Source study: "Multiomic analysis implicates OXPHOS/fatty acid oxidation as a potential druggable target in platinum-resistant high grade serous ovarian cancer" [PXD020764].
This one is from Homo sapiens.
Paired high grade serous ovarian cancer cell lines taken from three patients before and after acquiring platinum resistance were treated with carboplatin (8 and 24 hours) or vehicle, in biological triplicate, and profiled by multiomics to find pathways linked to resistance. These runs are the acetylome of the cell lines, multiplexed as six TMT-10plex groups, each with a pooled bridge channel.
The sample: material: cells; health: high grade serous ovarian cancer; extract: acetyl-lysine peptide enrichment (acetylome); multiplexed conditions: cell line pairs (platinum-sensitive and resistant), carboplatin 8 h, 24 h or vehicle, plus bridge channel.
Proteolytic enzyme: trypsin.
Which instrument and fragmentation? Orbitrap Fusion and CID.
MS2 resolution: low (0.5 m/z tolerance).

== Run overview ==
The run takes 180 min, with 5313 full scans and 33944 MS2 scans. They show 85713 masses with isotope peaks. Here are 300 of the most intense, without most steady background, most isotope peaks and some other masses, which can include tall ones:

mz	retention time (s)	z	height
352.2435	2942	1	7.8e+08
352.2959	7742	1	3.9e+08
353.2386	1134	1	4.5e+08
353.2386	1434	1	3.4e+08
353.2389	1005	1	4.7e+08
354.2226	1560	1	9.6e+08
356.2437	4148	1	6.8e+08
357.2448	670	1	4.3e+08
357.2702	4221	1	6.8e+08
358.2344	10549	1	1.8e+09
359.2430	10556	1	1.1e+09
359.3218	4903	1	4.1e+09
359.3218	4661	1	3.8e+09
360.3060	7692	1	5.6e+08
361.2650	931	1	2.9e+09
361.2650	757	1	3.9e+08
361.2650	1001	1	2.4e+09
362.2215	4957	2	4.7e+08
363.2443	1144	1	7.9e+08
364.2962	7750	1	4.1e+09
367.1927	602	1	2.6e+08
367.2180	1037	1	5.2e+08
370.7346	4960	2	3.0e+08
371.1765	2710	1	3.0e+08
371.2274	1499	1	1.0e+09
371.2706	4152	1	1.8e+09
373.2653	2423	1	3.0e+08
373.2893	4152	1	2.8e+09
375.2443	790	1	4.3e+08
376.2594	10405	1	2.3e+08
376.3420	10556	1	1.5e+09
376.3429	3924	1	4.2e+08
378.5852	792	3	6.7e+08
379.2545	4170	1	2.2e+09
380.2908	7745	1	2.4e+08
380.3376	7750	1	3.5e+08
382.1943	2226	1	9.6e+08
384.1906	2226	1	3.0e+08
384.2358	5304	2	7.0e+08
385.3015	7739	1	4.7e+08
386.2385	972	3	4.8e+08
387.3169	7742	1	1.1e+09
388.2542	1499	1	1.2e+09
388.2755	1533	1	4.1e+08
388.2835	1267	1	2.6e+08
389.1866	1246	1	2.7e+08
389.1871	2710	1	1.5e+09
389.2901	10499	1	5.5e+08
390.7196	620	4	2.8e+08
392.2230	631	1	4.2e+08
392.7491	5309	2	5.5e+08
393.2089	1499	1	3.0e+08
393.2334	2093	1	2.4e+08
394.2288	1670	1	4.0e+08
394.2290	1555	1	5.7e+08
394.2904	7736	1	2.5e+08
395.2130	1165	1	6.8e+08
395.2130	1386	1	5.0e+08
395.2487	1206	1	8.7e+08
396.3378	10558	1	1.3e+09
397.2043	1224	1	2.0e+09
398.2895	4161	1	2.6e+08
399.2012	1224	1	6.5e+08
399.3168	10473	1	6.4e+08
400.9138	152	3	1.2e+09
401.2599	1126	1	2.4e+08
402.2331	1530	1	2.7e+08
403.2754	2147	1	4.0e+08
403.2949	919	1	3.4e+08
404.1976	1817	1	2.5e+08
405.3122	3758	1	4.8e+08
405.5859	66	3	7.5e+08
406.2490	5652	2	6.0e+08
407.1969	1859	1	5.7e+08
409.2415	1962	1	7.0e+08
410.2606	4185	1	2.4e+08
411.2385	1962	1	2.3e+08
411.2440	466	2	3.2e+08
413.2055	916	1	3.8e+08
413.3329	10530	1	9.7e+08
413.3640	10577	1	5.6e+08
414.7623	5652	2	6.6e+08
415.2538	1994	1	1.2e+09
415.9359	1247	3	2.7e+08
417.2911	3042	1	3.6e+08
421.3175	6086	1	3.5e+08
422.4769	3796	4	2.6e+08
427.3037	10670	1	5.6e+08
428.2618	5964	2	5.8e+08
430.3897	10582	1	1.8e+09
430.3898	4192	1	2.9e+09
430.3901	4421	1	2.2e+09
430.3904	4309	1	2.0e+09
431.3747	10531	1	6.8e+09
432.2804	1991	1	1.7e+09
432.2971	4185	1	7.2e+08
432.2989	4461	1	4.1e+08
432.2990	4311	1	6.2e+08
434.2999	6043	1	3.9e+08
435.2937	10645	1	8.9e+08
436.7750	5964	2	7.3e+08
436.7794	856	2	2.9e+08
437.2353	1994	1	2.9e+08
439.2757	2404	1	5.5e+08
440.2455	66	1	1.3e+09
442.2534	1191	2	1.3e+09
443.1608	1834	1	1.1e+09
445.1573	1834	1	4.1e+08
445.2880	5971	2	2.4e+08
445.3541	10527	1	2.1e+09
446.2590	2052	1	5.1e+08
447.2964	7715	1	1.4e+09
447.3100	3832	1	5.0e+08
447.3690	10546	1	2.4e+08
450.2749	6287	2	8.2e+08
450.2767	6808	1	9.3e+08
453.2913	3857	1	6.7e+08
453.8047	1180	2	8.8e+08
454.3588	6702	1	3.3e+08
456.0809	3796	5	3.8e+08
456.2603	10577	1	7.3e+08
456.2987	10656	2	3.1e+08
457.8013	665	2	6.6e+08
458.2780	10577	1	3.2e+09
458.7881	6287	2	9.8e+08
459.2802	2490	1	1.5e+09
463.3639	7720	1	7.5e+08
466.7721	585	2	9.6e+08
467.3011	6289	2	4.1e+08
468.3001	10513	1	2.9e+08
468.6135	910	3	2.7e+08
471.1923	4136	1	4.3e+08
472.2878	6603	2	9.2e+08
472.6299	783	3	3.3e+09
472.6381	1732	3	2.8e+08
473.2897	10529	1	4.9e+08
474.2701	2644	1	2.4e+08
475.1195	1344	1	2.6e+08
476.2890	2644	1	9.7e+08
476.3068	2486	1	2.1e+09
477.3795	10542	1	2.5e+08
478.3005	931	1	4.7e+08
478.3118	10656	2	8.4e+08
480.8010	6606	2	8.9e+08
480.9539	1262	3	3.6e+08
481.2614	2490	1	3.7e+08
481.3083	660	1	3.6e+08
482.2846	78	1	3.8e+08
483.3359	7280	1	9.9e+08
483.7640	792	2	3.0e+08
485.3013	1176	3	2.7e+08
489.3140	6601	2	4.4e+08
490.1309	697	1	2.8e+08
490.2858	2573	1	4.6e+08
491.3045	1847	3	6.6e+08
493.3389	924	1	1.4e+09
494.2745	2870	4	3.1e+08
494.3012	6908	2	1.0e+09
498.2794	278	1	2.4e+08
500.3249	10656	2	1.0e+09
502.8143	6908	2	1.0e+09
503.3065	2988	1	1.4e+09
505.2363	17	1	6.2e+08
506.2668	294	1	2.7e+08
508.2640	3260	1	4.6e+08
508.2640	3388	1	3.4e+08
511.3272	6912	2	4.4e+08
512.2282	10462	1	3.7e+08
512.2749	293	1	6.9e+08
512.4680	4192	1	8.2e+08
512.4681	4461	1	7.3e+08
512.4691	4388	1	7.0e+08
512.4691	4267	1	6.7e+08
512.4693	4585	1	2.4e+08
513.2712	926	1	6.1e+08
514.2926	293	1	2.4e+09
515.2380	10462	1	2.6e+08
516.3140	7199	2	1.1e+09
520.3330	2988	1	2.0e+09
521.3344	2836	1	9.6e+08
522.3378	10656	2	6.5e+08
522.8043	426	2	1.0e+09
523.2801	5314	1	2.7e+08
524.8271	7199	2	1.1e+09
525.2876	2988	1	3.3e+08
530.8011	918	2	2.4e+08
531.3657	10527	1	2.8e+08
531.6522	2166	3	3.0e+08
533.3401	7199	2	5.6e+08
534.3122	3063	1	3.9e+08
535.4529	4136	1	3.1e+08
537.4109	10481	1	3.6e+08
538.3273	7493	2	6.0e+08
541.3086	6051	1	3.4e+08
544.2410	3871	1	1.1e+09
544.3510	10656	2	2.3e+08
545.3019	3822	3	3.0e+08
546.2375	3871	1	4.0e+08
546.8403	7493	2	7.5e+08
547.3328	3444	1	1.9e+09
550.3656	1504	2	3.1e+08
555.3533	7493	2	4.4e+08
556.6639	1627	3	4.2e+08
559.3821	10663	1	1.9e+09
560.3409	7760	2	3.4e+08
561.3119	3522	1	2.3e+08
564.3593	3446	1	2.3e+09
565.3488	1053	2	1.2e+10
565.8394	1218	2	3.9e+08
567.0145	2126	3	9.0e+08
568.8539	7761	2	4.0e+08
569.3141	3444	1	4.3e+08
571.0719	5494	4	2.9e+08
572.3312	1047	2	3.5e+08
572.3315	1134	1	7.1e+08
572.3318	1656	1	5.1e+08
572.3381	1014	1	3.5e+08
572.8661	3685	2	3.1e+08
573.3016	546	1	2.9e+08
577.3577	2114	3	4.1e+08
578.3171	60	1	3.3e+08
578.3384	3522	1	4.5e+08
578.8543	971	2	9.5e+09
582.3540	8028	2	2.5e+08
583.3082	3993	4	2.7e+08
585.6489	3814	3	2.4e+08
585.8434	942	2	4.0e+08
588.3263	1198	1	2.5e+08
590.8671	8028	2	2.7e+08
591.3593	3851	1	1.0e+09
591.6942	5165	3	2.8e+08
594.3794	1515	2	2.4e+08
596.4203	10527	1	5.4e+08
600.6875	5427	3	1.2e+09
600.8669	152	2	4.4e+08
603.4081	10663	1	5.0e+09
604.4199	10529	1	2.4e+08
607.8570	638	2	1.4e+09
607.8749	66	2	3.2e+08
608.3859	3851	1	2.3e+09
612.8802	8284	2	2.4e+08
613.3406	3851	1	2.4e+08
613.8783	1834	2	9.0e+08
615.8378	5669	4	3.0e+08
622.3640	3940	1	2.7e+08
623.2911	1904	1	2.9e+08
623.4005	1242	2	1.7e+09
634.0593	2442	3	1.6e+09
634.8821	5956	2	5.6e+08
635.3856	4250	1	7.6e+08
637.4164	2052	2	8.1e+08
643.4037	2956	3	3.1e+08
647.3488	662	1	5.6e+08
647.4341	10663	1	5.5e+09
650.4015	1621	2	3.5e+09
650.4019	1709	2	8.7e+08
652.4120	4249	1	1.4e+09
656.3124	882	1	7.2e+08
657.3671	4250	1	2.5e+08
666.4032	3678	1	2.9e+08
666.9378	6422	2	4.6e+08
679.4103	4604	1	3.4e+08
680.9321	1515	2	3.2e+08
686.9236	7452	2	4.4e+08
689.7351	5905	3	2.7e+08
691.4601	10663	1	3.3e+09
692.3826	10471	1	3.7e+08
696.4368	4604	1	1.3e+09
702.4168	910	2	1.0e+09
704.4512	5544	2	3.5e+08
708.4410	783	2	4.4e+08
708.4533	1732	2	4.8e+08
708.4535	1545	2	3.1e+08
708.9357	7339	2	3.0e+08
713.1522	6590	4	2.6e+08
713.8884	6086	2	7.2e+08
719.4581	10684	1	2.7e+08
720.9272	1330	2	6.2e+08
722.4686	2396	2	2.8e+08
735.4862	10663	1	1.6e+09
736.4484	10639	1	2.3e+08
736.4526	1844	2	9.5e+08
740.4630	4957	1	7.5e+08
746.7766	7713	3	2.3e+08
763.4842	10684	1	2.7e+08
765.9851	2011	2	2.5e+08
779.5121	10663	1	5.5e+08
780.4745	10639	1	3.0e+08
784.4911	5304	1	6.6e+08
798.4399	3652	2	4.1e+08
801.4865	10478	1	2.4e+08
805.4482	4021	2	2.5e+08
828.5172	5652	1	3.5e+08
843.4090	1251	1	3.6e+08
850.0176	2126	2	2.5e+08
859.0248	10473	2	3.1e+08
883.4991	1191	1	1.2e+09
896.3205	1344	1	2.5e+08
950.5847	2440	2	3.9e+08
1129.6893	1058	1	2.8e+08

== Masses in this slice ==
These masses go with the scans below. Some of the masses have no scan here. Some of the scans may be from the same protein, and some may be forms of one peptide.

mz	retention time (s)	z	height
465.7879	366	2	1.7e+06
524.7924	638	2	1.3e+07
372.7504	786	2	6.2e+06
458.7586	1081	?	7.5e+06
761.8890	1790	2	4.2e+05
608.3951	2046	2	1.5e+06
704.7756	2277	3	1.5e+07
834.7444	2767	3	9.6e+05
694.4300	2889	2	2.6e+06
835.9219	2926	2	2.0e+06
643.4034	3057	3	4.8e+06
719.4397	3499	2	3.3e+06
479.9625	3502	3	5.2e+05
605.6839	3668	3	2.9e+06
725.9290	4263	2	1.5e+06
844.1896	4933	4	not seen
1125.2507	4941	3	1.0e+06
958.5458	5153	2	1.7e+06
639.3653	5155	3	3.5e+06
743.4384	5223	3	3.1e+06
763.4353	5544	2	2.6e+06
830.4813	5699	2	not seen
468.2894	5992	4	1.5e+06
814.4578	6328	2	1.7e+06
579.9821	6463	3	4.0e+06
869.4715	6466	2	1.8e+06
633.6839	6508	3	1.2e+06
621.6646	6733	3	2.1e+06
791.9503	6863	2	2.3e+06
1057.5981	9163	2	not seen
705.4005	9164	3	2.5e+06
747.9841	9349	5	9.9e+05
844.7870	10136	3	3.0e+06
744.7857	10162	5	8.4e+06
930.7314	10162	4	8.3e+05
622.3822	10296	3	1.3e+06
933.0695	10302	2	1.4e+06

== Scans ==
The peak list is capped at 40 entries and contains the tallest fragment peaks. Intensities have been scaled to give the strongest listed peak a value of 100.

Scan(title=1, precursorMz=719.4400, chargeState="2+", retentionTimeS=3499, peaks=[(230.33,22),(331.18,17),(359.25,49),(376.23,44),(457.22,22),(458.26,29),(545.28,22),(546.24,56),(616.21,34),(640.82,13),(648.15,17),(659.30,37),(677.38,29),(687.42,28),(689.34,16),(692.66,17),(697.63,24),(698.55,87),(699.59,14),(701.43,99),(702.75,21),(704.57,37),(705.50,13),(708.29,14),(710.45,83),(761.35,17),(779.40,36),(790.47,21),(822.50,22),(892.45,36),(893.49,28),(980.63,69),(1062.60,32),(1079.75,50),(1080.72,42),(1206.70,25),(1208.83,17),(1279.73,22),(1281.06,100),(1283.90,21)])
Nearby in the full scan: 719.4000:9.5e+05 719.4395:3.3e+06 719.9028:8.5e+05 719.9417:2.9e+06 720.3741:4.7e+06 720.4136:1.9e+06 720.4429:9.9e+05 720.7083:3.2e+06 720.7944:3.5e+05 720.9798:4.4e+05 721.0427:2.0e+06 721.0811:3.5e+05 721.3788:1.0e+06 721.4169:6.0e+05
Peak assignments: 376.23 = y(1) +K(tmt), 546.24 = y(2) +K(ac), 659.30 = y(3) +I, 822.50 = y(4) +Y, 893.49 = y(5) +A, 980.63 = y(6) +S, 1079.75 = y(7) +V, 359.25 = b(1) +(tmt)-E, 458.26 = b(2) +V, 545.28 = b(3) +S, 616.21 = b(4) +A, 779.40 = b(5) +Y, 892.45 = b(6) +I, 1062.60 = b(7) +K(ac), 761.35 = b(5)-H2O, 331.18 = a(1), 710.45 = precursor-H2O^2, 1080.72 = y(7) iso1
Candidate: (tmt)-EVSAYIK(ac)K(tmt) - near certain
Protein: Elongation factor 1-alpha 2 (EEF1A2, Q05639)

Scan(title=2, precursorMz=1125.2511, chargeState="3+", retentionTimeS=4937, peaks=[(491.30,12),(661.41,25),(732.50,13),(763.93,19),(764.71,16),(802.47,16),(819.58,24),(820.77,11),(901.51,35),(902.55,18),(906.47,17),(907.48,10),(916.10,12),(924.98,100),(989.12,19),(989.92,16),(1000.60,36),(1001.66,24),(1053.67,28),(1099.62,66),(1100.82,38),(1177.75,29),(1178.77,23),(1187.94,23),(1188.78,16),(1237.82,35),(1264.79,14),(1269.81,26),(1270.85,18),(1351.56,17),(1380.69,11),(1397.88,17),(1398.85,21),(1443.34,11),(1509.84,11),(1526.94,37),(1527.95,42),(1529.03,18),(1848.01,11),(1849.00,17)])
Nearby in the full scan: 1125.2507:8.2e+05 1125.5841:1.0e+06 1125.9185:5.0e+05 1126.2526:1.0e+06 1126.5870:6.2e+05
Peak assignments: 491.30 = y(2) +DK(tmt), 661.41 = y(4) +GL, 732.50 = y(5) +A, 819.58 = y(6) +S, 906.47 = y(7) +S, 1177.75 = y(10) +PSS, 1264.79 = y(11) +S, 1848.01 = y(16), 1187.94 = y(20)^2, 802.47 = b(8), 901.51 = b(9) +V, 1000.60 = b(10) +V, 1269.81 = b(12) +VK(ac), 1397.88 = b(13) +Q, 1526.94 = b(14) +E, 763.93 = b(14)^2, 1380.69 = b(13)-NH3, 1509.84 = b(14)-NH3, 1849.00 = b(17)-NH3, 989.12 = y(17)^2 or b(18)-H2O^2, 820.77 = y(6) iso1, 902.55 = b(9) iso1, 907.48 = y(7) iso1, 1001.66 = b(10) iso1, 1178.77 = y(10) iso1, 1270.85 = b(12) iso1, 1527.95 = b(14) iso1
Candidate: (tmt)-SGGGSVGAVVVK(ac)QEPLEEDSPSSSSAGLDK(tmt) - near certain
Protein: Fos-related antigen 2 (FOSL2, P15408)

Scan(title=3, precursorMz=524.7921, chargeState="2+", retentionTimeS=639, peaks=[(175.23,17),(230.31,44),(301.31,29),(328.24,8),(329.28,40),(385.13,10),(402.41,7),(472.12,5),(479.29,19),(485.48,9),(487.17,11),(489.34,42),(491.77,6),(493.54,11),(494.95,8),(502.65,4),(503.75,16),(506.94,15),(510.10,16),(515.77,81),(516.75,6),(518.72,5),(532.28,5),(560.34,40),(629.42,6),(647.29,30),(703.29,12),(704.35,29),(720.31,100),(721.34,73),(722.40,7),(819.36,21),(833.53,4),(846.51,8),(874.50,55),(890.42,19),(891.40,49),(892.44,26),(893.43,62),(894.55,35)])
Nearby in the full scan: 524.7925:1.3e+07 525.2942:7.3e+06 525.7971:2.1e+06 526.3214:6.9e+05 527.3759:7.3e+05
Peak assignments: 175.23 = y(1) +R, 402.41 = y(3) +GK(ac), 720.31 = y(6) +C(cam)AS, 329.28 = b(1) +(tmt)-V, 647.29 = b(4) +C(cam)AS, 704.35 = b(5) +G, 874.50 = b(6) +K(ac), 328.24 = y(2)-NH3, 703.29 = y(6)-NH3, 629.42 = b(4)-H2O, 301.31 = a(1), 532.28 = a(3), 846.51 = a(6), 489.34 = y(4) or b(2), 560.34 = y(5) or b(3), 515.77 = precursor-H2O^2
Candidate: (tmt)-VC(cam)ASGK(ac)R - near certain
Protein: Serine/threonine-protein phosphatase 2A 55 kDa regulatory subunit B alpha isoform (PPP2R2A, P63151)

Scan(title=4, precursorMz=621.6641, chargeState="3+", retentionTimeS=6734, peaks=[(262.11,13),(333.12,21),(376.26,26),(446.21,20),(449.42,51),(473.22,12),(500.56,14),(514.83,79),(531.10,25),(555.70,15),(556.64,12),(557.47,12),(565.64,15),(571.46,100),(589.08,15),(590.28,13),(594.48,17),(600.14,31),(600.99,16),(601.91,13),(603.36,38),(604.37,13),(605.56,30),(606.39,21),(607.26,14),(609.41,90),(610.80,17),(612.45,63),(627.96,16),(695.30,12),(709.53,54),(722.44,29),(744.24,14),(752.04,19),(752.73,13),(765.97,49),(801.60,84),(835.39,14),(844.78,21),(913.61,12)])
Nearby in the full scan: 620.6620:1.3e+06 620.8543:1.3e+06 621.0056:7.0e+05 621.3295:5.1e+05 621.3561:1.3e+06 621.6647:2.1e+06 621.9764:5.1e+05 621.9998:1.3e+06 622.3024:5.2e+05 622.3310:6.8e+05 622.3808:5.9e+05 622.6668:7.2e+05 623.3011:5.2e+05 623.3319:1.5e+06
Peak assignments: 262.11 = y(2) +SR, 333.12 = y(3) +A, 446.21 = y(4) +L, 609.41 = y(5) +Y, 722.44 = y(6) +L, 835.39 = y(7) +L, 449.42 = b(6)^2, 514.83 = b(7)^2 +M, 571.46 = b(8)^2 +L, 627.96 = b(9)^2 +L, 709.53 = b(10)^2 +Y, 765.97 = b(11)^2 +L, 801.60 = b(12)^2 +A, 844.78 = b(13)^2 +S
Candidate: (tmt)-HQAMEAMLLYLASR - near certain
Protein: Arf-GAP with Rho-GAP domain, ANK repeat and PH domain-containing protein 1 (ARAP1, Q96P48)

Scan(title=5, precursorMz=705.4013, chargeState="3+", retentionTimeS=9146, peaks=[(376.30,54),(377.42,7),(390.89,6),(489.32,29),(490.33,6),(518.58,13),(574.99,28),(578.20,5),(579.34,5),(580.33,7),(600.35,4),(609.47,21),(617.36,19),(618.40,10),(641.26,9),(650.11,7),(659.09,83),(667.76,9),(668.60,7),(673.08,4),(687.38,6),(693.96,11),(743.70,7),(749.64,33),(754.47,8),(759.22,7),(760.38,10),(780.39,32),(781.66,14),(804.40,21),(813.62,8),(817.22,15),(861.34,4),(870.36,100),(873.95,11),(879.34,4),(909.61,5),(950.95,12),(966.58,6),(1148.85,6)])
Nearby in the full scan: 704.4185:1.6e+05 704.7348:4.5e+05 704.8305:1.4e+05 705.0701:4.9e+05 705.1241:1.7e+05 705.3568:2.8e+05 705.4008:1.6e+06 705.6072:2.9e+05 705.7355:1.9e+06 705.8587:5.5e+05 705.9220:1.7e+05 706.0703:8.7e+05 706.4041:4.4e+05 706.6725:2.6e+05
Peak assignments: 376.30 = y(1) +K(tmt), 489.32 = y(2) +I, 617.36 = y(3) +Q, 780.39 = y(4) +Y, 390.89 = y(4)^2, 879.34 = y(5) +V, 966.58 = y(6) +S, 518.58 = b(7)^2, 574.99 = b(8)^2 +L, 667.76 = b(10)^2 +SV, 749.64 = b(11)^2 +Y, 813.62 = b(12)^2 +Q, 870.36 = b(13)^2 +I, 600.35 = y(3)-NH3, 609.47 = b(9)-H2O^2, 659.09 = b(10)-H2O^2, 804.40 = b(12)-H2O^2, 377.42 = y(1) iso1, 490.33 = y(2) iso1
Candidate: (tmt)-FVAWMNGLSVYQIK(tmt) - near certain
Protein: Cytoplasmic dynein 1 heavy chain 1 (DYNC1H1, Q14204)

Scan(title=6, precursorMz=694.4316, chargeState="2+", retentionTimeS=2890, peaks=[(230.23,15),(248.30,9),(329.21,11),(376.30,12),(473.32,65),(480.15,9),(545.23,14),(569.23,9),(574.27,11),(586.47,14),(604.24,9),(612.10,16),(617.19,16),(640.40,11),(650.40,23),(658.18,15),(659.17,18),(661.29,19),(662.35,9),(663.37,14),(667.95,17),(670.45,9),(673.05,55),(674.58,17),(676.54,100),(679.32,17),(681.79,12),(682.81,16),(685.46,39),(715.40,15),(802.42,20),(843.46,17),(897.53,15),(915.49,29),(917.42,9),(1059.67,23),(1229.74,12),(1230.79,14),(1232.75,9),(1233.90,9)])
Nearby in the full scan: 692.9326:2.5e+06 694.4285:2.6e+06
Peak assignments: 376.30 = y(1) +K(tmt), 473.32 = y(2) +P, 586.47 = y(3) +L, 673.05 = y(4) +S, 843.46 = y(5) +K(ac), 1059.67 = y(7) +SE, 329.21 = b(1) +(tmt)-V, 545.23 = b(3) +SE, 715.40 = b(4) +K(ac), 802.42 = b(5) +S, 915.49 = b(6) +L, 897.53 = b(6)-H2O, 685.46 = precursor-H2O^2
Candidate: (tmt)-VSEK(ac)SLPK(tmt) - near certain
Protein: PHD finger protein 20 (PHF20, Q9BVI0)

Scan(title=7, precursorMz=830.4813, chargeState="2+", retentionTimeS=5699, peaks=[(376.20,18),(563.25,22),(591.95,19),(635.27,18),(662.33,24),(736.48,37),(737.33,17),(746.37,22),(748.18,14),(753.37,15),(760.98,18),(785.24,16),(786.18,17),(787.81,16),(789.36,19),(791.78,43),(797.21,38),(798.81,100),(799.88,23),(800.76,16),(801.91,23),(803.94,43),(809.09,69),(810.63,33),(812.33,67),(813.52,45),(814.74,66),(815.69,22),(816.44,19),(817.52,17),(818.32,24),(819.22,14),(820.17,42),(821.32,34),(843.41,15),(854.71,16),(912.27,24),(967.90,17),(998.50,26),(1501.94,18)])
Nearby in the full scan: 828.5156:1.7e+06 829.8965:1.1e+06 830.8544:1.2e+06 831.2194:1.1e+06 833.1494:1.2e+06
Peak assignments: 376.20 = y(1) +K(tmt), 635.27 = y(3) +QM, 748.18 = y(4) +L, 998.50 = y(6) +YS, 563.25 = b(3) +(tmt)-GLY, 662.33 = b(4) +V, 912.27 = b(6) +YS, 818.32 = y(5)-NH3, 819.22 = y(5)-NH3 iso1
Candidate: (tmt)-GLYVYSLQMK(tmt) - very likely
Protein: WD repeat-containing protein 41 (WDR41, Q9HAD4)

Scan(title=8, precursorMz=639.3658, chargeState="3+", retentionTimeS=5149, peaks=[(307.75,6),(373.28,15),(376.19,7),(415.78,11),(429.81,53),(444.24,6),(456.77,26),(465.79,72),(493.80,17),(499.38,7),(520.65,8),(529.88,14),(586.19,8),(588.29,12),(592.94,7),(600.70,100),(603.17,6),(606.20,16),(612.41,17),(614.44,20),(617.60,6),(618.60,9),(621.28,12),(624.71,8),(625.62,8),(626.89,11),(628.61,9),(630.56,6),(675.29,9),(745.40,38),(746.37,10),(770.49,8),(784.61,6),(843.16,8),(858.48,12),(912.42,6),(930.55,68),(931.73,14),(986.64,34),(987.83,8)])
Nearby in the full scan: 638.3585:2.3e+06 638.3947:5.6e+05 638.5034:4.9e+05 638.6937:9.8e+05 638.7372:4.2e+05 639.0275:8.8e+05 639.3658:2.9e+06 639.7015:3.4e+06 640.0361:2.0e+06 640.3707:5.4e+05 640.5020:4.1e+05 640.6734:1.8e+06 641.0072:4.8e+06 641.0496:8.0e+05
Peak assignments: 588.29 = y(6), 675.29 = y(7) +S, 930.55 = y(10) +PSA, 465.79 = y(10)^2, 529.88 = y(11)^2 +Q, 614.44 = b(3) +(tmt)-TLK(ac), 307.75 = b(3)^2, 745.40 = b(4) +M, 373.28 = b(4)^2, 858.48 = b(5) +I, 429.81 = b(5)^2, 986.64 = b(6) +Q, 493.80 = b(6)^2, 621.28 = b(9)^2 +PSA, 843.16 = b(14)^2, 912.42 = y(10)-H2O, 456.77 = y(10)-H2O^2, 612.41 = b(9)-H2O^2, 931.73 = y(10) iso1, 987.83 = b(6) iso1
Candidate: (tmt)-TLK(ac)MIQPSASGSLVGR - near certain
Protein: Geminin (GMNN, O75496)

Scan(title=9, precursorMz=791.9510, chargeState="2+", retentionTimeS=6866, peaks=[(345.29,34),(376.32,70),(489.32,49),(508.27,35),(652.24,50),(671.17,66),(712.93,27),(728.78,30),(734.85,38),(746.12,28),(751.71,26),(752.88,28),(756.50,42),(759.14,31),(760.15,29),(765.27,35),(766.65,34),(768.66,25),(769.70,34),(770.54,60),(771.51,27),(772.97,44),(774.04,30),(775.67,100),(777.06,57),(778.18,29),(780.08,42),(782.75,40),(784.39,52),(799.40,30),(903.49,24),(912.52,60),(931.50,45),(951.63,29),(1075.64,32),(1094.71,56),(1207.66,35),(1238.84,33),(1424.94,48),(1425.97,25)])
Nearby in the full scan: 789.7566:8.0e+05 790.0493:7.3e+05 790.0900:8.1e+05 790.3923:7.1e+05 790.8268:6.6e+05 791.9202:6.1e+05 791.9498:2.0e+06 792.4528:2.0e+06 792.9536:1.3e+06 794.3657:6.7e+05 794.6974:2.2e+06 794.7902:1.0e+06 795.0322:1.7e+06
Peak assignments: 376.32 = y(1) +K(tmt), 489.32 = y(2) +L, 799.40 = y(4) +FY, 912.52 = y(5) +L, 1075.64 = y(6) +Y, 1238.84 = y(7) +Y, 345.29 = b(1) +(tmt)-D, 508.27 = b(2) +Y, 784.39 = b(4) +YL, 931.50 = b(5) +F, 1207.66 = b(7) +YL, 903.49 = a(5), 782.75 = precursor-H2O^2
Candidate: (tmt)-DYYLFYLK(tmt) - near certain
Protein: Methylenetetrahydrofolate reductase (NADPH) (MTHFR, P42898)

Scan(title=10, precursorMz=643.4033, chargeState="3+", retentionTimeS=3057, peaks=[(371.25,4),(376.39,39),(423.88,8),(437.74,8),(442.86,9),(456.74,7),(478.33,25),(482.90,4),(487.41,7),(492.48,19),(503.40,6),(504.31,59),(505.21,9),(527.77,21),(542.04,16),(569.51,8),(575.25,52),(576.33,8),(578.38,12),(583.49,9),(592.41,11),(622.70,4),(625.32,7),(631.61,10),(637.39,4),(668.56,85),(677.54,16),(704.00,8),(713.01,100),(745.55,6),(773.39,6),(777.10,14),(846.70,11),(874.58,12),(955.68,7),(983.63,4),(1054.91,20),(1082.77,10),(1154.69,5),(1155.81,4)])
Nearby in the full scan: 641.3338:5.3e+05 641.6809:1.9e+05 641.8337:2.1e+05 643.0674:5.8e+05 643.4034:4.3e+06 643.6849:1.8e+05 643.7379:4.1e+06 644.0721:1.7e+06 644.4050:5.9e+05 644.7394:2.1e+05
Peak assignments: 376.39 = y(1) +K(tmt), 504.31 = y(2) +Q, 575.25 = y(3) +A, 745.55 = y(4) +K(ac), 456.74 = b(7)^2, 592.41 = b(10)^2 +TLG, 677.54 = b(11)^2 +K(ac), 713.01 = b(12)^2 +A, 777.10 = b(13)^2 +Q, 487.41 = y(2)-NH3, 583.49 = b(10)-H2O^2, 668.56 = b(11)-H2O^2, 704.00 = b(12)-H2O^2, 637.39 = precursor-H2O^3, 505.21 = y(2) iso1, 576.33 = y(3) iso1
Candidate: (tmt)-LTQGAVITLGK(ac)AQK(tmt) - likely
Protein: StAR-related lipid transfer protein 9 (STARD9, Q9P2P6), if the peptide is right

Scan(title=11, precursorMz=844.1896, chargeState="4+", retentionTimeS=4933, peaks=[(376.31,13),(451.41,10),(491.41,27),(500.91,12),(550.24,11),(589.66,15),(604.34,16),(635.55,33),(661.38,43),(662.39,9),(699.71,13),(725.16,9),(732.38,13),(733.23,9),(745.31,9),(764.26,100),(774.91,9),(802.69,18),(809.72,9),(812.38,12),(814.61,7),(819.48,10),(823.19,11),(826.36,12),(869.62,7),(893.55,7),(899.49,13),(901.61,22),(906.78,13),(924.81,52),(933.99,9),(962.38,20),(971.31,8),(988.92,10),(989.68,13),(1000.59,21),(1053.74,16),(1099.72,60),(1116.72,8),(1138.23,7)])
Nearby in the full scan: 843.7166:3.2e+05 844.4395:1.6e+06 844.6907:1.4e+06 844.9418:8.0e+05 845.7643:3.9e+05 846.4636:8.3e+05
Same neutral mass as scan 2, at another charge and at about the same time. The peaks in common include that scan's b(9), b(10), b(14)^2, y(2), y(4), y(5), y(6) and y(7).
Peak assignments: 376.31 = y(1) +K(tmt), 491.41 = y(2) +D, 604.34 = y(3) +L, 661.38 = y(4) +G, 732.38 = y(5) +A, 819.48 = y(6) +S, 906.78 = y(7) +S, 589.66 = y(10)^2 +PSS, 924.81 = y(16)^2, 1138.23 = y(19)^2 +K(ac)QE, 901.61 = b(9), 1000.59 = b(10) +V, 1099.72 = b(11) +V, 635.55 = b(12)^2 +K(ac), 699.71 = b(13)^2 +Q, 764.26 = b(14)^2 +E, 812.38 = b(15)^2 +P, 933.99 = b(17)^2 or y(25)^3, 988.92 = y(17)^2 or b(18)-H2O^2, 662.39 = y(4) iso1
Candidate: (tmt)-SGGGSVGAVVVK(ac)QEPLEEDSPSSSSAGLDK(tmt) - near certain
Protein: Fos-related antigen 2 (FOSL2, P15408)

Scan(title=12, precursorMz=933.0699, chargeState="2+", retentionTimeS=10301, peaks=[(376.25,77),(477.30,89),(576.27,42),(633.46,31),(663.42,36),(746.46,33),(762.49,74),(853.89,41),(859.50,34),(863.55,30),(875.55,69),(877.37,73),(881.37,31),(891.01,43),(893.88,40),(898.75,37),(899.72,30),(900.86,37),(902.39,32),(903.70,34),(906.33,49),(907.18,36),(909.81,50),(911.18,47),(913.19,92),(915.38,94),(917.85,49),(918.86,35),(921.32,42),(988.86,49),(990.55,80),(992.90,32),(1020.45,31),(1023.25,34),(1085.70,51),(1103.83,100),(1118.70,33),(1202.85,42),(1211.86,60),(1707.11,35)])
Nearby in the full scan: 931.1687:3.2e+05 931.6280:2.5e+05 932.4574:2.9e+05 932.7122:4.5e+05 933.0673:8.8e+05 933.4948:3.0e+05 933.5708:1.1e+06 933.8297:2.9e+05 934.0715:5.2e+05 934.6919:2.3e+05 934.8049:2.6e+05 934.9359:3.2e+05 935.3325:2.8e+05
Peak assignments: 376.25 = y(1) +K(tmt), 477.30 = y(2) +T, 576.27 = y(3) +V, 762.49 = y(4) +W, 875.55 = y(5) +L, 988.86 = y(6) +L, 1202.85 = y(8) +TL, 663.42 = b(4), 877.37 = b(6) +TL, 990.55 = b(7) +L, 1103.83 = b(8) +L, 746.46 = b(5)-H2O, 859.50 = b(6)-H2O
Candidate: (tmt)-SQAFTLLLWVTK(tmt) - near certain
Protein: MMS19 nucleotide excision repair protein homolog (MMS19, Q96T76)

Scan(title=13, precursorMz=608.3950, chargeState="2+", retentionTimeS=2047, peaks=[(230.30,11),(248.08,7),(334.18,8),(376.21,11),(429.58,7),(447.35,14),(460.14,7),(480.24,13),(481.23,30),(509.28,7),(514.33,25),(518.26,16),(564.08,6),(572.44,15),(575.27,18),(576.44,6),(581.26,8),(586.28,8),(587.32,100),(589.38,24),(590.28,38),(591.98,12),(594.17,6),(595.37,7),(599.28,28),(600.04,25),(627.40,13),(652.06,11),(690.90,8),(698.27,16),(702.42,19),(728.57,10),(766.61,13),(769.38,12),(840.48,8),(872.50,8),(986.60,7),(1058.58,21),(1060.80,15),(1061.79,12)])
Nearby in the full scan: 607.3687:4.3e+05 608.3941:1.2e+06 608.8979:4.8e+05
Peak assignments: 376.21 = y(1) +K(tmt), 447.35 = y(2) +A, 518.26 = y(3) +A, 589.38 = y(4) +A, 702.42 = y(5) +L, 872.50 = y(6) +K(ac), 514.33 = b(2) +(tmt)-NK(ac), 627.40 = b(3) +L, 698.27 = b(4) +A, 769.38 = b(5) +A, 840.48 = b(6) +A
Candidate: (tmt)-NK(ac)LAAAK(tmt) - very likely; alternatively (tmt)-NK(ac)IAAAK(tmt) - long shot
The sequence fits with Ile and with Leu.
Protein: Fos-related antigen 2 (FOSL2, P15408) (or a close relative)

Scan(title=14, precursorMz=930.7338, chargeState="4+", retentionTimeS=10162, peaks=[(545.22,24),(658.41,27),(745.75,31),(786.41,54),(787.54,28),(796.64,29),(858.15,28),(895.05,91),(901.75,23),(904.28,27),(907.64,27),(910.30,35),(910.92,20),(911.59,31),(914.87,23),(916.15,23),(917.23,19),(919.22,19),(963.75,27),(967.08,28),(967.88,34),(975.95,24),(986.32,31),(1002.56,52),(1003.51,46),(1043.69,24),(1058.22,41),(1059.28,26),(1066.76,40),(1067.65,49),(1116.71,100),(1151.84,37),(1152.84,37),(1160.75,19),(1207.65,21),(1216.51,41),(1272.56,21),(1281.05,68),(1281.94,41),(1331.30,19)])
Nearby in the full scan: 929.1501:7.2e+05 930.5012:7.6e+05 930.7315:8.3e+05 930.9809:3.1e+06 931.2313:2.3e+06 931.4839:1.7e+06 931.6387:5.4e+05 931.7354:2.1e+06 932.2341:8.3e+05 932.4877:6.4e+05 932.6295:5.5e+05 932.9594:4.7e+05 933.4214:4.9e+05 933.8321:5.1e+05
Peak assignments: 796.64 = y(13)^2, 910.30 = y(15)^2 +ID, 967.08 = y(16)^2 +L, 1002.56 = y(17)^2 +A, 1066.76 = y(18)^2 +Q, 1151.84 = y(20)^2 +AV, 1216.51 = y(21)^2 +E, 1281.05 = y(22)^2 +E, 658.41 = b(4), 786.41 = b(5) +Q, 1160.75 = b(9), 1043.69 = b(8)-H2O, 1272.56 = b(10)-NH3, 545.22 = b(3) or y(4)-NH3, 916.15 = b(23)^3 or y(24)^3, 787.54 = b(5) iso1
Candidate: (tmt)-MALIQMGSVEEAVQALIDLHNHDLGENHHLR - very likely
Protein: Polypyrimidine tract-binding protein 1 (PTBP1, P26599)

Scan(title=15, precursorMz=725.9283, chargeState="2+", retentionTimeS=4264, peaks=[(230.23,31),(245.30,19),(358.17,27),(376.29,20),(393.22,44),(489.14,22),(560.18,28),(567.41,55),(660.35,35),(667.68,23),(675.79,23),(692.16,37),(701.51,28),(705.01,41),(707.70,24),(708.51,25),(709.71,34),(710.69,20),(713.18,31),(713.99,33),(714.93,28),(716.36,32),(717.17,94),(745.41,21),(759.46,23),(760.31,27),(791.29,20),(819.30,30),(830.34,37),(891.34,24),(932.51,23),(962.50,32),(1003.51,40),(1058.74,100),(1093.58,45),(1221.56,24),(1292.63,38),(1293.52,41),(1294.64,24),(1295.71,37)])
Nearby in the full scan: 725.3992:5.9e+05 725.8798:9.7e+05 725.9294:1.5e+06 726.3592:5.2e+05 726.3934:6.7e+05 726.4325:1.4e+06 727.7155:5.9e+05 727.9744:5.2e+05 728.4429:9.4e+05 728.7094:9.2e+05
Peak assignments: 376.29 = y(1) +K(tmt), 660.35 = y(4) +GLN, 759.46 = y(5) +V, 830.34 = y(6) +A, 1058.74 = y(8) +PM, 393.22 = b(1) +(tmt)-Y, 692.16 = b(4) +PMA, 791.29 = b(5) +V, 358.17 = y(1)-H2O, 717.17 = precursor-H2O^2
Candidate: (tmt)-YPMAVGLNK(tmt) - very likely
Protein: Large ribosomal subunit protein eL36 (RPL36, Q9Y3U8)

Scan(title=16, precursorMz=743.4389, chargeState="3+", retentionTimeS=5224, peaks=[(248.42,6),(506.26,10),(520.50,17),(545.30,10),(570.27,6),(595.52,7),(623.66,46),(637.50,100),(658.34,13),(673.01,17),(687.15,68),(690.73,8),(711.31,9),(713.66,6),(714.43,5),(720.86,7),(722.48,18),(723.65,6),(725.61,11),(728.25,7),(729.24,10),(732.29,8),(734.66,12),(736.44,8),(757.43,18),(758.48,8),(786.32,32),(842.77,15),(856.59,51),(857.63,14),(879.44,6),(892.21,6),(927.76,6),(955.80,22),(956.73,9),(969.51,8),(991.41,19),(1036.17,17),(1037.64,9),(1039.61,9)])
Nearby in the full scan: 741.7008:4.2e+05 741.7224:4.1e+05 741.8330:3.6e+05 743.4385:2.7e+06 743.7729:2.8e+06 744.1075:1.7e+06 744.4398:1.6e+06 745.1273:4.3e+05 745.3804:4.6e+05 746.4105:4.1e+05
Peak assignments: no ion series assigned
Candidate: no reliable match

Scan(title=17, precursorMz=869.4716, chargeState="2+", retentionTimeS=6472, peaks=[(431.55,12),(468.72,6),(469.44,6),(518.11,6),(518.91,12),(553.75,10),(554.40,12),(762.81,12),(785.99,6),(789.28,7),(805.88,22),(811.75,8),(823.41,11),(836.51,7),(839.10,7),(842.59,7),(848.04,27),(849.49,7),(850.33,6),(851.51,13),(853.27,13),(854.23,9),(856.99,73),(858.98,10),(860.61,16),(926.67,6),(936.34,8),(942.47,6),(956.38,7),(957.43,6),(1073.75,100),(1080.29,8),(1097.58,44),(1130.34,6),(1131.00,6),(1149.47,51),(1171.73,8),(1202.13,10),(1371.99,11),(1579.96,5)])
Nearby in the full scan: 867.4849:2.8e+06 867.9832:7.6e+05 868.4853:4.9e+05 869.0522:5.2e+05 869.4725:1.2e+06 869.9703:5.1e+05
Peak assignments: 1371.99 = y(11), 860.61 = precursor-H2O^2
Candidate: (tmt)-HTVYNIITNFMR - very likely
Protein: MMS19 nucleotide excision repair protein homolog (MMS19, Q96T76)

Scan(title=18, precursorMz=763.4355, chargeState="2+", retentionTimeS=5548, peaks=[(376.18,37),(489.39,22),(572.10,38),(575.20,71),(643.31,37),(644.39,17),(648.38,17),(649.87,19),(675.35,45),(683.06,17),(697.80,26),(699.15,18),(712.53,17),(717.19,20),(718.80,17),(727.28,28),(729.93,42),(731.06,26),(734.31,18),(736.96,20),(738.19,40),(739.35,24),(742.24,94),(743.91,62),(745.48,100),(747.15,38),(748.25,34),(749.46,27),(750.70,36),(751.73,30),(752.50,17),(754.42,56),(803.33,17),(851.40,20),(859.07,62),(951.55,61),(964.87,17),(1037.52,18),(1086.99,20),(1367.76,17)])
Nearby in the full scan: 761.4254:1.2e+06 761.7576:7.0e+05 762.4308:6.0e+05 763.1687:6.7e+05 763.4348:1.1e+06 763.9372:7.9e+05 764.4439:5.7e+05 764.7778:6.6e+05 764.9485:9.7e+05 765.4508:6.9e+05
Peak assignments: 376.18 = y(1) +K(tmt), 489.39 = y(2) +L, 675.35 = y(3) +W, 951.55 = y(5) +YL, 575.20 = b(3) +(tmt)-TED, 738.19 = b(4) +Y, 851.40 = b(5) +L, 1037.52 = b(6) +W, 754.42 = precursor-H2O^2, 739.35 = b(4) iso1
Candidate: (tmt)-TEDYLWLK(tmt) - near certain
Protein: Nuclear pore complex protein Nup93 (NUP93, Q8N1F7)

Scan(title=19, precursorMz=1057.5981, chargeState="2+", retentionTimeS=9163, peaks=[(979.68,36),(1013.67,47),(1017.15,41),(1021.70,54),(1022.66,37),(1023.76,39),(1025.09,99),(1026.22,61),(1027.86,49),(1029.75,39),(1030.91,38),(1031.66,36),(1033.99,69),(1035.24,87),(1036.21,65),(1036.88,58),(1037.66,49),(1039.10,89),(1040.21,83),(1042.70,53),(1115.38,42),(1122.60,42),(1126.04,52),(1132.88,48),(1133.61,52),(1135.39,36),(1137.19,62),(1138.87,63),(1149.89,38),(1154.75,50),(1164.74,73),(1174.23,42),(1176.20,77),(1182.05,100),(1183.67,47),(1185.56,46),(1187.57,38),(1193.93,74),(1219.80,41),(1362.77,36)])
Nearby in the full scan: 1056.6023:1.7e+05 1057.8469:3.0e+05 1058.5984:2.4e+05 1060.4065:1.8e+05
Peak assignments: no ion series assigned
Candidate: (tmt)-FVAWMNGLSVYQIK(tmt) - toss-up
Protein: Cytoplasmic dynein 1 heavy chain 1 (DYNC1H1, Q14204), if the peptide is right

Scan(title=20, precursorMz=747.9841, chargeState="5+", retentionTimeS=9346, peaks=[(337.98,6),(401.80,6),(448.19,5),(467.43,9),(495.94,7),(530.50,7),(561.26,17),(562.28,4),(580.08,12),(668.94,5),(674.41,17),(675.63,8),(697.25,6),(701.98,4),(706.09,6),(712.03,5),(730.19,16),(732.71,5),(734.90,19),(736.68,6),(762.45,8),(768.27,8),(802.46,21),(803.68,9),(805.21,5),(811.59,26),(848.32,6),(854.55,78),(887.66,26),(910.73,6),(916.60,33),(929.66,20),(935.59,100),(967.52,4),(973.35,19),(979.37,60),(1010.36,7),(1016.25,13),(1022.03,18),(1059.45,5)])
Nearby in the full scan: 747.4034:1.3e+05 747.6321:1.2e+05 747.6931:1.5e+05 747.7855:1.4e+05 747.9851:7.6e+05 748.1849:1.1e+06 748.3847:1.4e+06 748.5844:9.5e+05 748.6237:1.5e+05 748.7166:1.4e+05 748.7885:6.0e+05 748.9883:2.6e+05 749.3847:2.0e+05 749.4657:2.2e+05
Peak assignments: 768.27 = y(20)^3, 935.59 = y(25)^3, 448.19 = b(2) +(tmt)-M(ox)A, 561.26 = b(3) +L, 674.41 = b(4) +I, 802.46 = b(5) +Q, 467.43 = b(6)^2 +M, 916.60 = y(24)^3 or b(6)-NH3
Candidate: (tmt)-M(ox)ALIQMGSVEEAVQALIDLHNHDLGENHHLR - very likely
Protein: Polypyrimidine tract-binding protein 1 (PTBP1, P26599)

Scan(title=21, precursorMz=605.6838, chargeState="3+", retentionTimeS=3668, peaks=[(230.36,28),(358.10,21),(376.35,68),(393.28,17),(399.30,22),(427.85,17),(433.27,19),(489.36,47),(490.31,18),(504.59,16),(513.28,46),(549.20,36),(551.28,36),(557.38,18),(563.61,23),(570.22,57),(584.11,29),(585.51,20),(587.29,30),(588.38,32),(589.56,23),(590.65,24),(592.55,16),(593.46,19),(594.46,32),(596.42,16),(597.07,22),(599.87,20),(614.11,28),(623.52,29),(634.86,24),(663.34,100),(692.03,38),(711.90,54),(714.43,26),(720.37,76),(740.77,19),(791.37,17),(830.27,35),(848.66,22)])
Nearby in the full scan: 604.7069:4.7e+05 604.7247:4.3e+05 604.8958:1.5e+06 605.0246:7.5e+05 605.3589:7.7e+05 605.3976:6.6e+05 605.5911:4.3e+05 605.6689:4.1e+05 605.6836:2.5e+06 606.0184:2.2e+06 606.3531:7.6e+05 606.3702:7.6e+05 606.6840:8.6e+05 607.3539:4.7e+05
Relative to scan 15, this peptide measures about 364.19 Da heavier. Recurring here: that scan's b(1), b(5) and y(1).
Peak assignments: 376.35 = y(1) +K(tmt), 513.28 = y(2) +H, 570.22 = y(3) +G, 427.85 = y(5)^2 +NK(ac), 663.34 = y(10)^2, 711.90 = y(11)^2 +P, 393.28 = b(1) +(tmt)-Y, 791.37 = b(5), 623.52 = b(9)^2, 720.37 = b(11)^2 +GH, 358.10 = y(1)-H2O, 599.87 = precursor-H2O^3
Candidate: (tmt)-YPMAVGLNK(ac)GHK(tmt) - near certain
Protein: Large ribosomal subunit protein eL36 (RPL36, Q9Y3U8)

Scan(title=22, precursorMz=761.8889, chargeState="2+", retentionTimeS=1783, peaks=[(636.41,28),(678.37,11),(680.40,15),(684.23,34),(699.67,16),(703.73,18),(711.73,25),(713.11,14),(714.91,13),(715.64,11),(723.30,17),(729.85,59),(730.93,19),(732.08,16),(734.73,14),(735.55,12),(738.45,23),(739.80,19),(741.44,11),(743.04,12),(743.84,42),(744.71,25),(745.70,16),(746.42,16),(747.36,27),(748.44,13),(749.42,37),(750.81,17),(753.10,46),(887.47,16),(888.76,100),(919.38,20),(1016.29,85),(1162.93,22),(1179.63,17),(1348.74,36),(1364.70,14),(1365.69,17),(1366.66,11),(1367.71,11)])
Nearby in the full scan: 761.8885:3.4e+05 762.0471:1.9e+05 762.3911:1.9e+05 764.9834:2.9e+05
Peak assignments: 887.47 = y(7), 1016.29 = y(8) +E, 1179.63 = y(9) +Y, 636.41 = b(3) +(tmt)-NYE, 749.42 = b(4) +I, 919.38 = b(5) +K(ac), 1348.74 = b(9), 753.10 = precursor-H2O^2
Candidate: (tmt)-NYEIK(ac)NEADR - near certain
Protein: Actin-related protein 2/3 complex subunit 3 (ARPC3, O15145)

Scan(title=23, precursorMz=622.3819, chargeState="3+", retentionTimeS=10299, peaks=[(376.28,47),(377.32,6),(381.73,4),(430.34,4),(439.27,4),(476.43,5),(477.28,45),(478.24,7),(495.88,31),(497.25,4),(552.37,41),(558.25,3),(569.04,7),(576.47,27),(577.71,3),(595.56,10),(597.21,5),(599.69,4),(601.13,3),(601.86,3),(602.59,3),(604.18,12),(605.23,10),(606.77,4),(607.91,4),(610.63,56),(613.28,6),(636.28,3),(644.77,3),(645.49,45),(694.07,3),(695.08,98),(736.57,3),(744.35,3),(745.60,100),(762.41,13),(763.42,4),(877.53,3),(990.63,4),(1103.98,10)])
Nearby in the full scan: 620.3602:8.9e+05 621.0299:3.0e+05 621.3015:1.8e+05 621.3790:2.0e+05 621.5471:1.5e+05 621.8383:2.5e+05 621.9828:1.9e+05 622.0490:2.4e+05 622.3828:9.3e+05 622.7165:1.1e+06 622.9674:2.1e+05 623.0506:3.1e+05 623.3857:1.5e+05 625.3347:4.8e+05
The same neutral mass as scan 12, at another charge and at about the same time. The peaks in common include scan 12's b(6), b(7), y(1), y(2), y(3) and y(4).
Peak assignments: 376.28 = y(1) +K(tmt), 477.28 = y(2) +T, 576.47 = y(3) +V, 762.41 = y(4) +W, 381.73 = y(4)^2, 601.86 = y(8)^2, 877.53 = b(6), 439.27 = b(6)^2, 990.63 = b(7) +L, 495.88 = b(7)^2, 552.37 = b(8)^2 +L, 645.49 = b(9)^2 +W, 695.08 = b(10)^2 +V, 745.60 = b(11)^2 +T, 430.34 = b(6)-H2O^2, 377.32 = y(1) iso1, 478.24 = y(2) iso1, 763.42 = y(4) iso1
Candidate: (tmt)-SQAFTLLLWVTK(tmt) - near certain
Protein: MMS19 nucleotide excision repair protein homolog (MMS19, Q96T76)

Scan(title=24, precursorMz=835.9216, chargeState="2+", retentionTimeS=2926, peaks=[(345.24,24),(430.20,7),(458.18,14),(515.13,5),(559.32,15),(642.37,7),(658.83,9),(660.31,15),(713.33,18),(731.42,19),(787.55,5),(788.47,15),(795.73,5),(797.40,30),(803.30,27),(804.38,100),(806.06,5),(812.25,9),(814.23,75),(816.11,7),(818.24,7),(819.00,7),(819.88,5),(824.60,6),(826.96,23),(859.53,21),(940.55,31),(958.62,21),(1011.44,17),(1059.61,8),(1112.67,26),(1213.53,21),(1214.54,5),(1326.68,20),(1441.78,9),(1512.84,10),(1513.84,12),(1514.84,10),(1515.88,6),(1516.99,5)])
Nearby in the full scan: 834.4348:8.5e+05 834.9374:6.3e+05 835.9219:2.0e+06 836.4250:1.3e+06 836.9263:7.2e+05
Peak assignments: no ion series assigned
Candidate: not identified

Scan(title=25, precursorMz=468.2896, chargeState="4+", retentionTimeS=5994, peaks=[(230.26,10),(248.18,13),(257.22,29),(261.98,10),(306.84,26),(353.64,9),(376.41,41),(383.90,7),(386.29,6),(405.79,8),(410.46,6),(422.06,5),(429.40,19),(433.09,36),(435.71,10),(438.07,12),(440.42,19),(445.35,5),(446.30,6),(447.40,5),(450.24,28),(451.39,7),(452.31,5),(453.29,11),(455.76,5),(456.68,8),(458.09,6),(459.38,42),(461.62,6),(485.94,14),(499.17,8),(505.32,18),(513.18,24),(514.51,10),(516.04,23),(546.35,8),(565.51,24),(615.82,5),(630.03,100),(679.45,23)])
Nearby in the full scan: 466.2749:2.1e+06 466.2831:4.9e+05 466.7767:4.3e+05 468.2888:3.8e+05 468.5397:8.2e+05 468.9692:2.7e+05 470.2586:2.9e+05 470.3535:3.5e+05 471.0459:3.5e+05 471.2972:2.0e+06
Peak assignments: 376.41 = y(1) +K(tmt), 513.18 = y(2) +H, 257.22 = y(2)^2, 306.84 = y(3)^2 +V, 386.29 = b(1) +(tmt)-R, 459.38 = b(6)^2, 516.04 = b(7)^2 +L, 565.51 = b(8)^2 +V, 630.03 = b(9)^2 +E, 679.45 = b(10)^2 +V, 499.17 = b(11)^3 +H, 450.24 = b(6)-H2O^2, 445.35 = a(2)
Candidate: (tmt)-RSLLSMLVEVHK(tmt) - near certain
Protein: Carboxypeptidase D (CPD, O75976)

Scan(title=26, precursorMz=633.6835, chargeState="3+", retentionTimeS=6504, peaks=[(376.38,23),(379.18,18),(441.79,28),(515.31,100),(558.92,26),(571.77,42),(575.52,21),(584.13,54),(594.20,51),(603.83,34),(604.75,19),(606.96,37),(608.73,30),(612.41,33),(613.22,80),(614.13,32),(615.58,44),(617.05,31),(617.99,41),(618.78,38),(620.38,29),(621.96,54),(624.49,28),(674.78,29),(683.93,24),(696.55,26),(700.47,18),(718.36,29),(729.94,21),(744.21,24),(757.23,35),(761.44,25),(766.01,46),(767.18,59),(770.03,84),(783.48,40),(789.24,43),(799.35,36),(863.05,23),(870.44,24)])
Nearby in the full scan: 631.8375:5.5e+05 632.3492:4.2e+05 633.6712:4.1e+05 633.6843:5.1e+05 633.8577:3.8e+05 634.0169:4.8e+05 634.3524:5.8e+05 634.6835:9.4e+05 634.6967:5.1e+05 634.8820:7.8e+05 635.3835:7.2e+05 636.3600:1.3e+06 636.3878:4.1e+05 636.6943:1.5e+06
Peak assignments: 379.18 = y(3) +GFR, 594.20 = y(5) +SQ, 757.23 = y(6) +Y, 870.44 = y(7) +L, 558.92 = y(9)^2 +VM(ox), 584.13 = b(3) +(tmt)-QLI, 783.48 = b(5) +AQ, 515.31 = b(7)^2 +VM(ox), 571.77 = b(8)^2 +L, 789.24 = b(12)^2, 863.05 = b(13)^2 +F
Candidate: (tmt)-QLIAQVM(ox)LYSQGFR - very likely
Protein: Cytoplasmic dynein 1 heavy chain 1 (DYNC1H1, Q14204)

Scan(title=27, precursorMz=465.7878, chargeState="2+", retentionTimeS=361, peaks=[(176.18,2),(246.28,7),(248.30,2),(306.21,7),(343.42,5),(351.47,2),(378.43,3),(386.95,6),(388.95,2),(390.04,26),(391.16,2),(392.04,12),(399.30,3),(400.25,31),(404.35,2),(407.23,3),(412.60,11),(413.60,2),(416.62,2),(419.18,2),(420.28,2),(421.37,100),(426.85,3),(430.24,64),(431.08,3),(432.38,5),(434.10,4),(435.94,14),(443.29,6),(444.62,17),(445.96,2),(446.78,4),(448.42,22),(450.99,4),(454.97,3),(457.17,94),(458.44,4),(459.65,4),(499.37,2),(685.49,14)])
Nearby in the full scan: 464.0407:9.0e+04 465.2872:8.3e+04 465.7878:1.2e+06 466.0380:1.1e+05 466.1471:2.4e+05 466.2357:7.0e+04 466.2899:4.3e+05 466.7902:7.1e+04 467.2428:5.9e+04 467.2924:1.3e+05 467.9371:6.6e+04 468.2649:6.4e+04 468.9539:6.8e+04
Peak assignments: no ion series assigned
Candidate: none found

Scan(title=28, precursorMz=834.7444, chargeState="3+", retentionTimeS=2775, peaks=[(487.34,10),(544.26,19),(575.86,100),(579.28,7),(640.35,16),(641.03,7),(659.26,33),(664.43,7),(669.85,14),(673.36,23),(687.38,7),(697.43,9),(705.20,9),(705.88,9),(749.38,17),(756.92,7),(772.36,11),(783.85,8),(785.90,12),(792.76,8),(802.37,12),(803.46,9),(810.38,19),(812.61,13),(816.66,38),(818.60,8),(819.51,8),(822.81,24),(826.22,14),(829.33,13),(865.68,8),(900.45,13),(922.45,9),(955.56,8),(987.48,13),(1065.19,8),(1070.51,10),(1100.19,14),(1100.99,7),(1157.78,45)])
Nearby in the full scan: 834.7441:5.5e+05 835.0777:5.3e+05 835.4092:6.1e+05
Peak assignments: 544.26 = y(4), 659.26 = y(5) +D, 772.36 = y(6) +L, 829.33 = y(7) +G, 900.45 = y(8) +A, 987.48 = y(9) +S, 673.36 = y(13)^2, 640.35 = y(18)^3, 487.34 = b(2) +(tmt)-QE, 697.43 = b(4) +PL, 955.56 = b(6) +EE, 1070.51 = b(7) +D, 579.28 = b(8)^2 +S, 802.37 = b(13)^2, 922.45 = b(16)^2 +AGL, 1065.19 = b(18)^2 +DK(ac), 664.43 = y(13)-H2O^2, 705.88 = b(11)-H2O^2, 749.38 = b(12)-H2O^2, 792.76 = b(13)-H2O^2
Candidate: (tmt)-QEPLEEDSPSSSSAGLDK(ac)AQR - near certain
Protein: Fos-related antigen 2 (FOSL2, P15408)

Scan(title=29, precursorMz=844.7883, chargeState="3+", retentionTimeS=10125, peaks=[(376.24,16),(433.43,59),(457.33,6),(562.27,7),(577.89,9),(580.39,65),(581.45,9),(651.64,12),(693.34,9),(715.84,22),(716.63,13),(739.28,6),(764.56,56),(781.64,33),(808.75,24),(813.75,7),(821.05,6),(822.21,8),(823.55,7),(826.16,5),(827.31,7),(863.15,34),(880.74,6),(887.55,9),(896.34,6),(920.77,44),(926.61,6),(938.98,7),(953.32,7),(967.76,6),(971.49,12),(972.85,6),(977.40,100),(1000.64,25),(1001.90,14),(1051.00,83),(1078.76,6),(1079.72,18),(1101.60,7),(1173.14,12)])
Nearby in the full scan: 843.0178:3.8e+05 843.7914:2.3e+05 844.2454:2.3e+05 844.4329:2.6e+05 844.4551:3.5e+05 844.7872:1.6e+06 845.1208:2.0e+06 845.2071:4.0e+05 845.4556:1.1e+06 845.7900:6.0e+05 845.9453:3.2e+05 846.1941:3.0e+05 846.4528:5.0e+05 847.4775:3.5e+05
Peak assignments: 376.24 = y(1) +K(tmt), 433.43 = y(2) +G, 580.39 = y(3) +F, 693.34 = y(4) +I, 808.75 = y(5) +D, 971.49 = y(6) +Y, 823.55 = y(12)^2, 457.33 = b(2) +(tmt)-NL, 887.55 = b(5) +PYK(ac), 1000.64 = b(6) +I, 1101.60 = b(7) +T, 651.64 = b(9)^2 +AE, 715.84 = b(10)^2 +E, 781.64 = b(11)^2 +M, 863.15 = b(12)^2 +Y, 920.77 = b(13)^2 +D, 977.40 = b(14)^2 +I, 1051.00 = b(15)^2 +F, 562.27 = y(3)-H2O, 577.89 = b(8)-H2O^2, 581.45 = y(3) iso1
Candidate: (tmt)-NLPYK(ac)ITAEEMYDIFGK(tmt) - near certain
Protein: Splicing factor 3B subunit 6 (SF3B6, Q9Y3B4)

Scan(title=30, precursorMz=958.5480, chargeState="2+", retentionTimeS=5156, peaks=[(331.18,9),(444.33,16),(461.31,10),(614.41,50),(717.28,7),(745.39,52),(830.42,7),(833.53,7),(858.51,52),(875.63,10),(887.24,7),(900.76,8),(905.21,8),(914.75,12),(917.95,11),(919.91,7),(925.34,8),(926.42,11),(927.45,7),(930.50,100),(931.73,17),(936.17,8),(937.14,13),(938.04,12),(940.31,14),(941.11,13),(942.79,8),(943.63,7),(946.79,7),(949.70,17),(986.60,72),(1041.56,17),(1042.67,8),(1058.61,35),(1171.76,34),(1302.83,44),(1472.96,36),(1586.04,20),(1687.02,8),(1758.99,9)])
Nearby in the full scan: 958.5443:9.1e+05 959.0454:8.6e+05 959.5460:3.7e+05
The same neutral mass as scan 8, in a different charge state and at about the same time. Recurring here: that scan's b(3), b(4), b(5), b(6) and y(10).
Peak assignments: 833.53 = y(9), 930.50 = y(10) +P, 1058.61 = y(11) +Q, 1171.76 = y(12) +I, 1302.83 = y(13) +M, 1472.96 = y(14) +K(ac), 614.41 = b(3) +(tmt)-TLK(ac), 745.39 = b(4) +M, 858.51 = b(5) +I, 986.60 = b(6) +Q, 1041.56 = y(11)-NH3, 717.28 = a(4), 830.42 = a(5), 331.18 = y(3) or b(1), 444.33 = y(4) or b(2), 1586.04 = y(15) or b(13), 949.70 = precursor-H2O^2, 1042.67 = y(11)-NH3 iso1
Candidate: (tmt)-TLK(ac)MIQPSASGSLVGR - near certain
Protein: Geminin (GMNN, O75496)

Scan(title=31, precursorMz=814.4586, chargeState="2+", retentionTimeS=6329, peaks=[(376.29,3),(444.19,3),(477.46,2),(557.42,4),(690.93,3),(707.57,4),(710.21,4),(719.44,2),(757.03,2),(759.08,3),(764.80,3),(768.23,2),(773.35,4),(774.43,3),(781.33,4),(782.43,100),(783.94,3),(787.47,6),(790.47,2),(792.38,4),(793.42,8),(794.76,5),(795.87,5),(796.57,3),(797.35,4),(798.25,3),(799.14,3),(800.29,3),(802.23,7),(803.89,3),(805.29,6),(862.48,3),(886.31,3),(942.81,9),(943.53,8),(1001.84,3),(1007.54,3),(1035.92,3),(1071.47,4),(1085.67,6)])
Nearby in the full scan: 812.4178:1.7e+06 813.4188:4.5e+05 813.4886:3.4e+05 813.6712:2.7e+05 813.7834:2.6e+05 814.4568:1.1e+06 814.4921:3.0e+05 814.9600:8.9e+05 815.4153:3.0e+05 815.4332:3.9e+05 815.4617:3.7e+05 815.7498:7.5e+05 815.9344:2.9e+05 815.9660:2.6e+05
Peak assignments: 1071.47 = y(9), 444.19 = b(2) +(tmt)-TL, 557.42 = b(3) +I, 787.47 = b(5)-H2O
Candidate: (tmt)-TLITFAGM(ox)IPYR - very likely
Protein: Nuclear pore complex protein Nup93 (NUP93, Q8N1F7)

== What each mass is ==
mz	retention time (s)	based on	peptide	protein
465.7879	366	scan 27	unknown	-
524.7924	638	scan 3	(tmt)-VC(cam)ASGK(ac)R	PPP2R2A
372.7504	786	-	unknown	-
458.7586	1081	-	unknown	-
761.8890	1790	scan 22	(tmt)-NYEIK(ac)NEADR	ARPC3
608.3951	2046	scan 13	(tmt)-NK(ac)LAAAK(tmt)	FOSL2 (or a close relative)
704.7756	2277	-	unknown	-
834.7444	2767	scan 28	(tmt)-QEPLEEDSPSSSSAGLDK(ac)AQR	FOSL2
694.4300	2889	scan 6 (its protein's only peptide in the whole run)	(tmt)-VSEK(ac)SLPK(tmt)	PHF20 (rests on one peptide)
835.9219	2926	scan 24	unknown	-
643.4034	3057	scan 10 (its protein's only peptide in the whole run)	(tmt)-LTQGAVITLGK(ac)AQK(tmt) (uncertain)	STARD9, if the peptide is right (rests on one peptide)
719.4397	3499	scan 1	(tmt)-EVSAYIK(ac)K(tmt)	EEF1A2
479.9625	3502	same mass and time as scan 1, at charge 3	(tmt)-EVSAYIK(ac)K(tmt)	EEF1A2
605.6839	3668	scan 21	(tmt)-YPMAVGLNK(ac)GHK(tmt)	RPL36
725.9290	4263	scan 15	(tmt)-YPMAVGLNK(tmt)	RPL36
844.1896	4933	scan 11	(tmt)-SGGGSVGAVVVK(ac)QEPLEEDSPSSSSAGLDK(tmt)	FOSL2
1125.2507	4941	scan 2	(tmt)-SGGGSVGAVVVK(ac)QEPLEEDSPSSSSAGLDK(tmt)	FOSL2
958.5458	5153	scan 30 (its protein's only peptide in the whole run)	(tmt)-TLK(ac)MIQPSASGSLVGR	GMNN (rests on one peptide)
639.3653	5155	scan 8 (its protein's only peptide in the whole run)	(tmt)-TLK(ac)MIQPSASGSLVGR	GMNN (rests on one peptide)
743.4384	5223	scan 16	unknown	-
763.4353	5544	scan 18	(tmt)-TEDYLWLK(tmt)	NUP93
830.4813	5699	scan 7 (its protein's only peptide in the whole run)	(tmt)-GLYVYSLQMK(tmt)	WDR41 (rests on one peptide)
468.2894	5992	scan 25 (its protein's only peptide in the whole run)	(tmt)-RSLLSMLVEVHK(tmt)	CPD (rests on one peptide)
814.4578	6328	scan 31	(tmt)-TLITFAGM(ox)IPYR	NUP93
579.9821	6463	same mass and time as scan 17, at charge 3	(tmt)-HTVYNIITNFMR	MMS19
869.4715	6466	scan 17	(tmt)-HTVYNIITNFMR	MMS19
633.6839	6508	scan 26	(tmt)-QLIAQVM(ox)LYSQGFR	DYNC1H1
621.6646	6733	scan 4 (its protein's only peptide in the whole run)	(tmt)-HQAMEAMLLYLASR	ARAP1 (rests on one peptide)
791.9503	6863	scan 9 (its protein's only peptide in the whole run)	(tmt)-DYYLFYLK(tmt)	MTHFR (rests on one peptide)
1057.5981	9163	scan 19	(tmt)-FVAWMNGLSVYQIK(tmt) (uncertain)	DYNC1H1, if the peptide is right
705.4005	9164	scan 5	(tmt)-FVAWMNGLSVYQIK(tmt)	DYNC1H1
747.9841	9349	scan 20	(tmt)-M(ox)ALIQMGSVEEAVQALIDLHNHDLGENHHLR	PTBP1
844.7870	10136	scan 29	(tmt)-NLPYK(ac)ITAEEMYDIFGK(tmt)	SF3B6
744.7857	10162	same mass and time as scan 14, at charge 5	(tmt)-MALIQMGSVEEAVQALIDLHNHDLGENHHLR	PTBP1
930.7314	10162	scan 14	(tmt)-MALIQMGSVEEAVQALIDLHNHDLGENHHLR	PTBP1
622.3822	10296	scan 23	(tmt)-SQAFTLLLWVTK(tmt)	MMS19
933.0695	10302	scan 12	(tmt)-SQAFTLLLWVTK(tmt)	MMS19

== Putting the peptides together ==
- Scans 2, 11, 13 and 28: 3 peptides of Fos-related antigen 2 (FOSL2, P15408). These scans cover residues 134-140 and 211-243 of its 326 residues. 1 of the peptides could also come from a close relative.
- Scans 5 and 26: 2 peptides of Cytoplasmic dynein 1 heavy chain 1 (DYNC1H1, Q14204). These scans cover residues 2047-2060 and 2949-2962 of its 4646 residues. Scan 19 may belong here too.
- Scans 12, 17 and 23: 2 peptides of MMS19 nucleotide excision repair protein homolog (MMS19, Q96T76). These scans cover residues 149-160 and 796-807 of its 1030 residues.
- Scans 15 and 21: 2 peptides of Large ribosomal subunit protein eL36 (RPL36, Q9Y3U8). These scans cover residues 5-16 of its 105 residues.
- Scans 18 and 31: 2 peptides of Nuclear pore complex protein Nup93 (NUP93, Q8N1F7). These scans cover residues 410-417 and 791-802 of its 819 residues.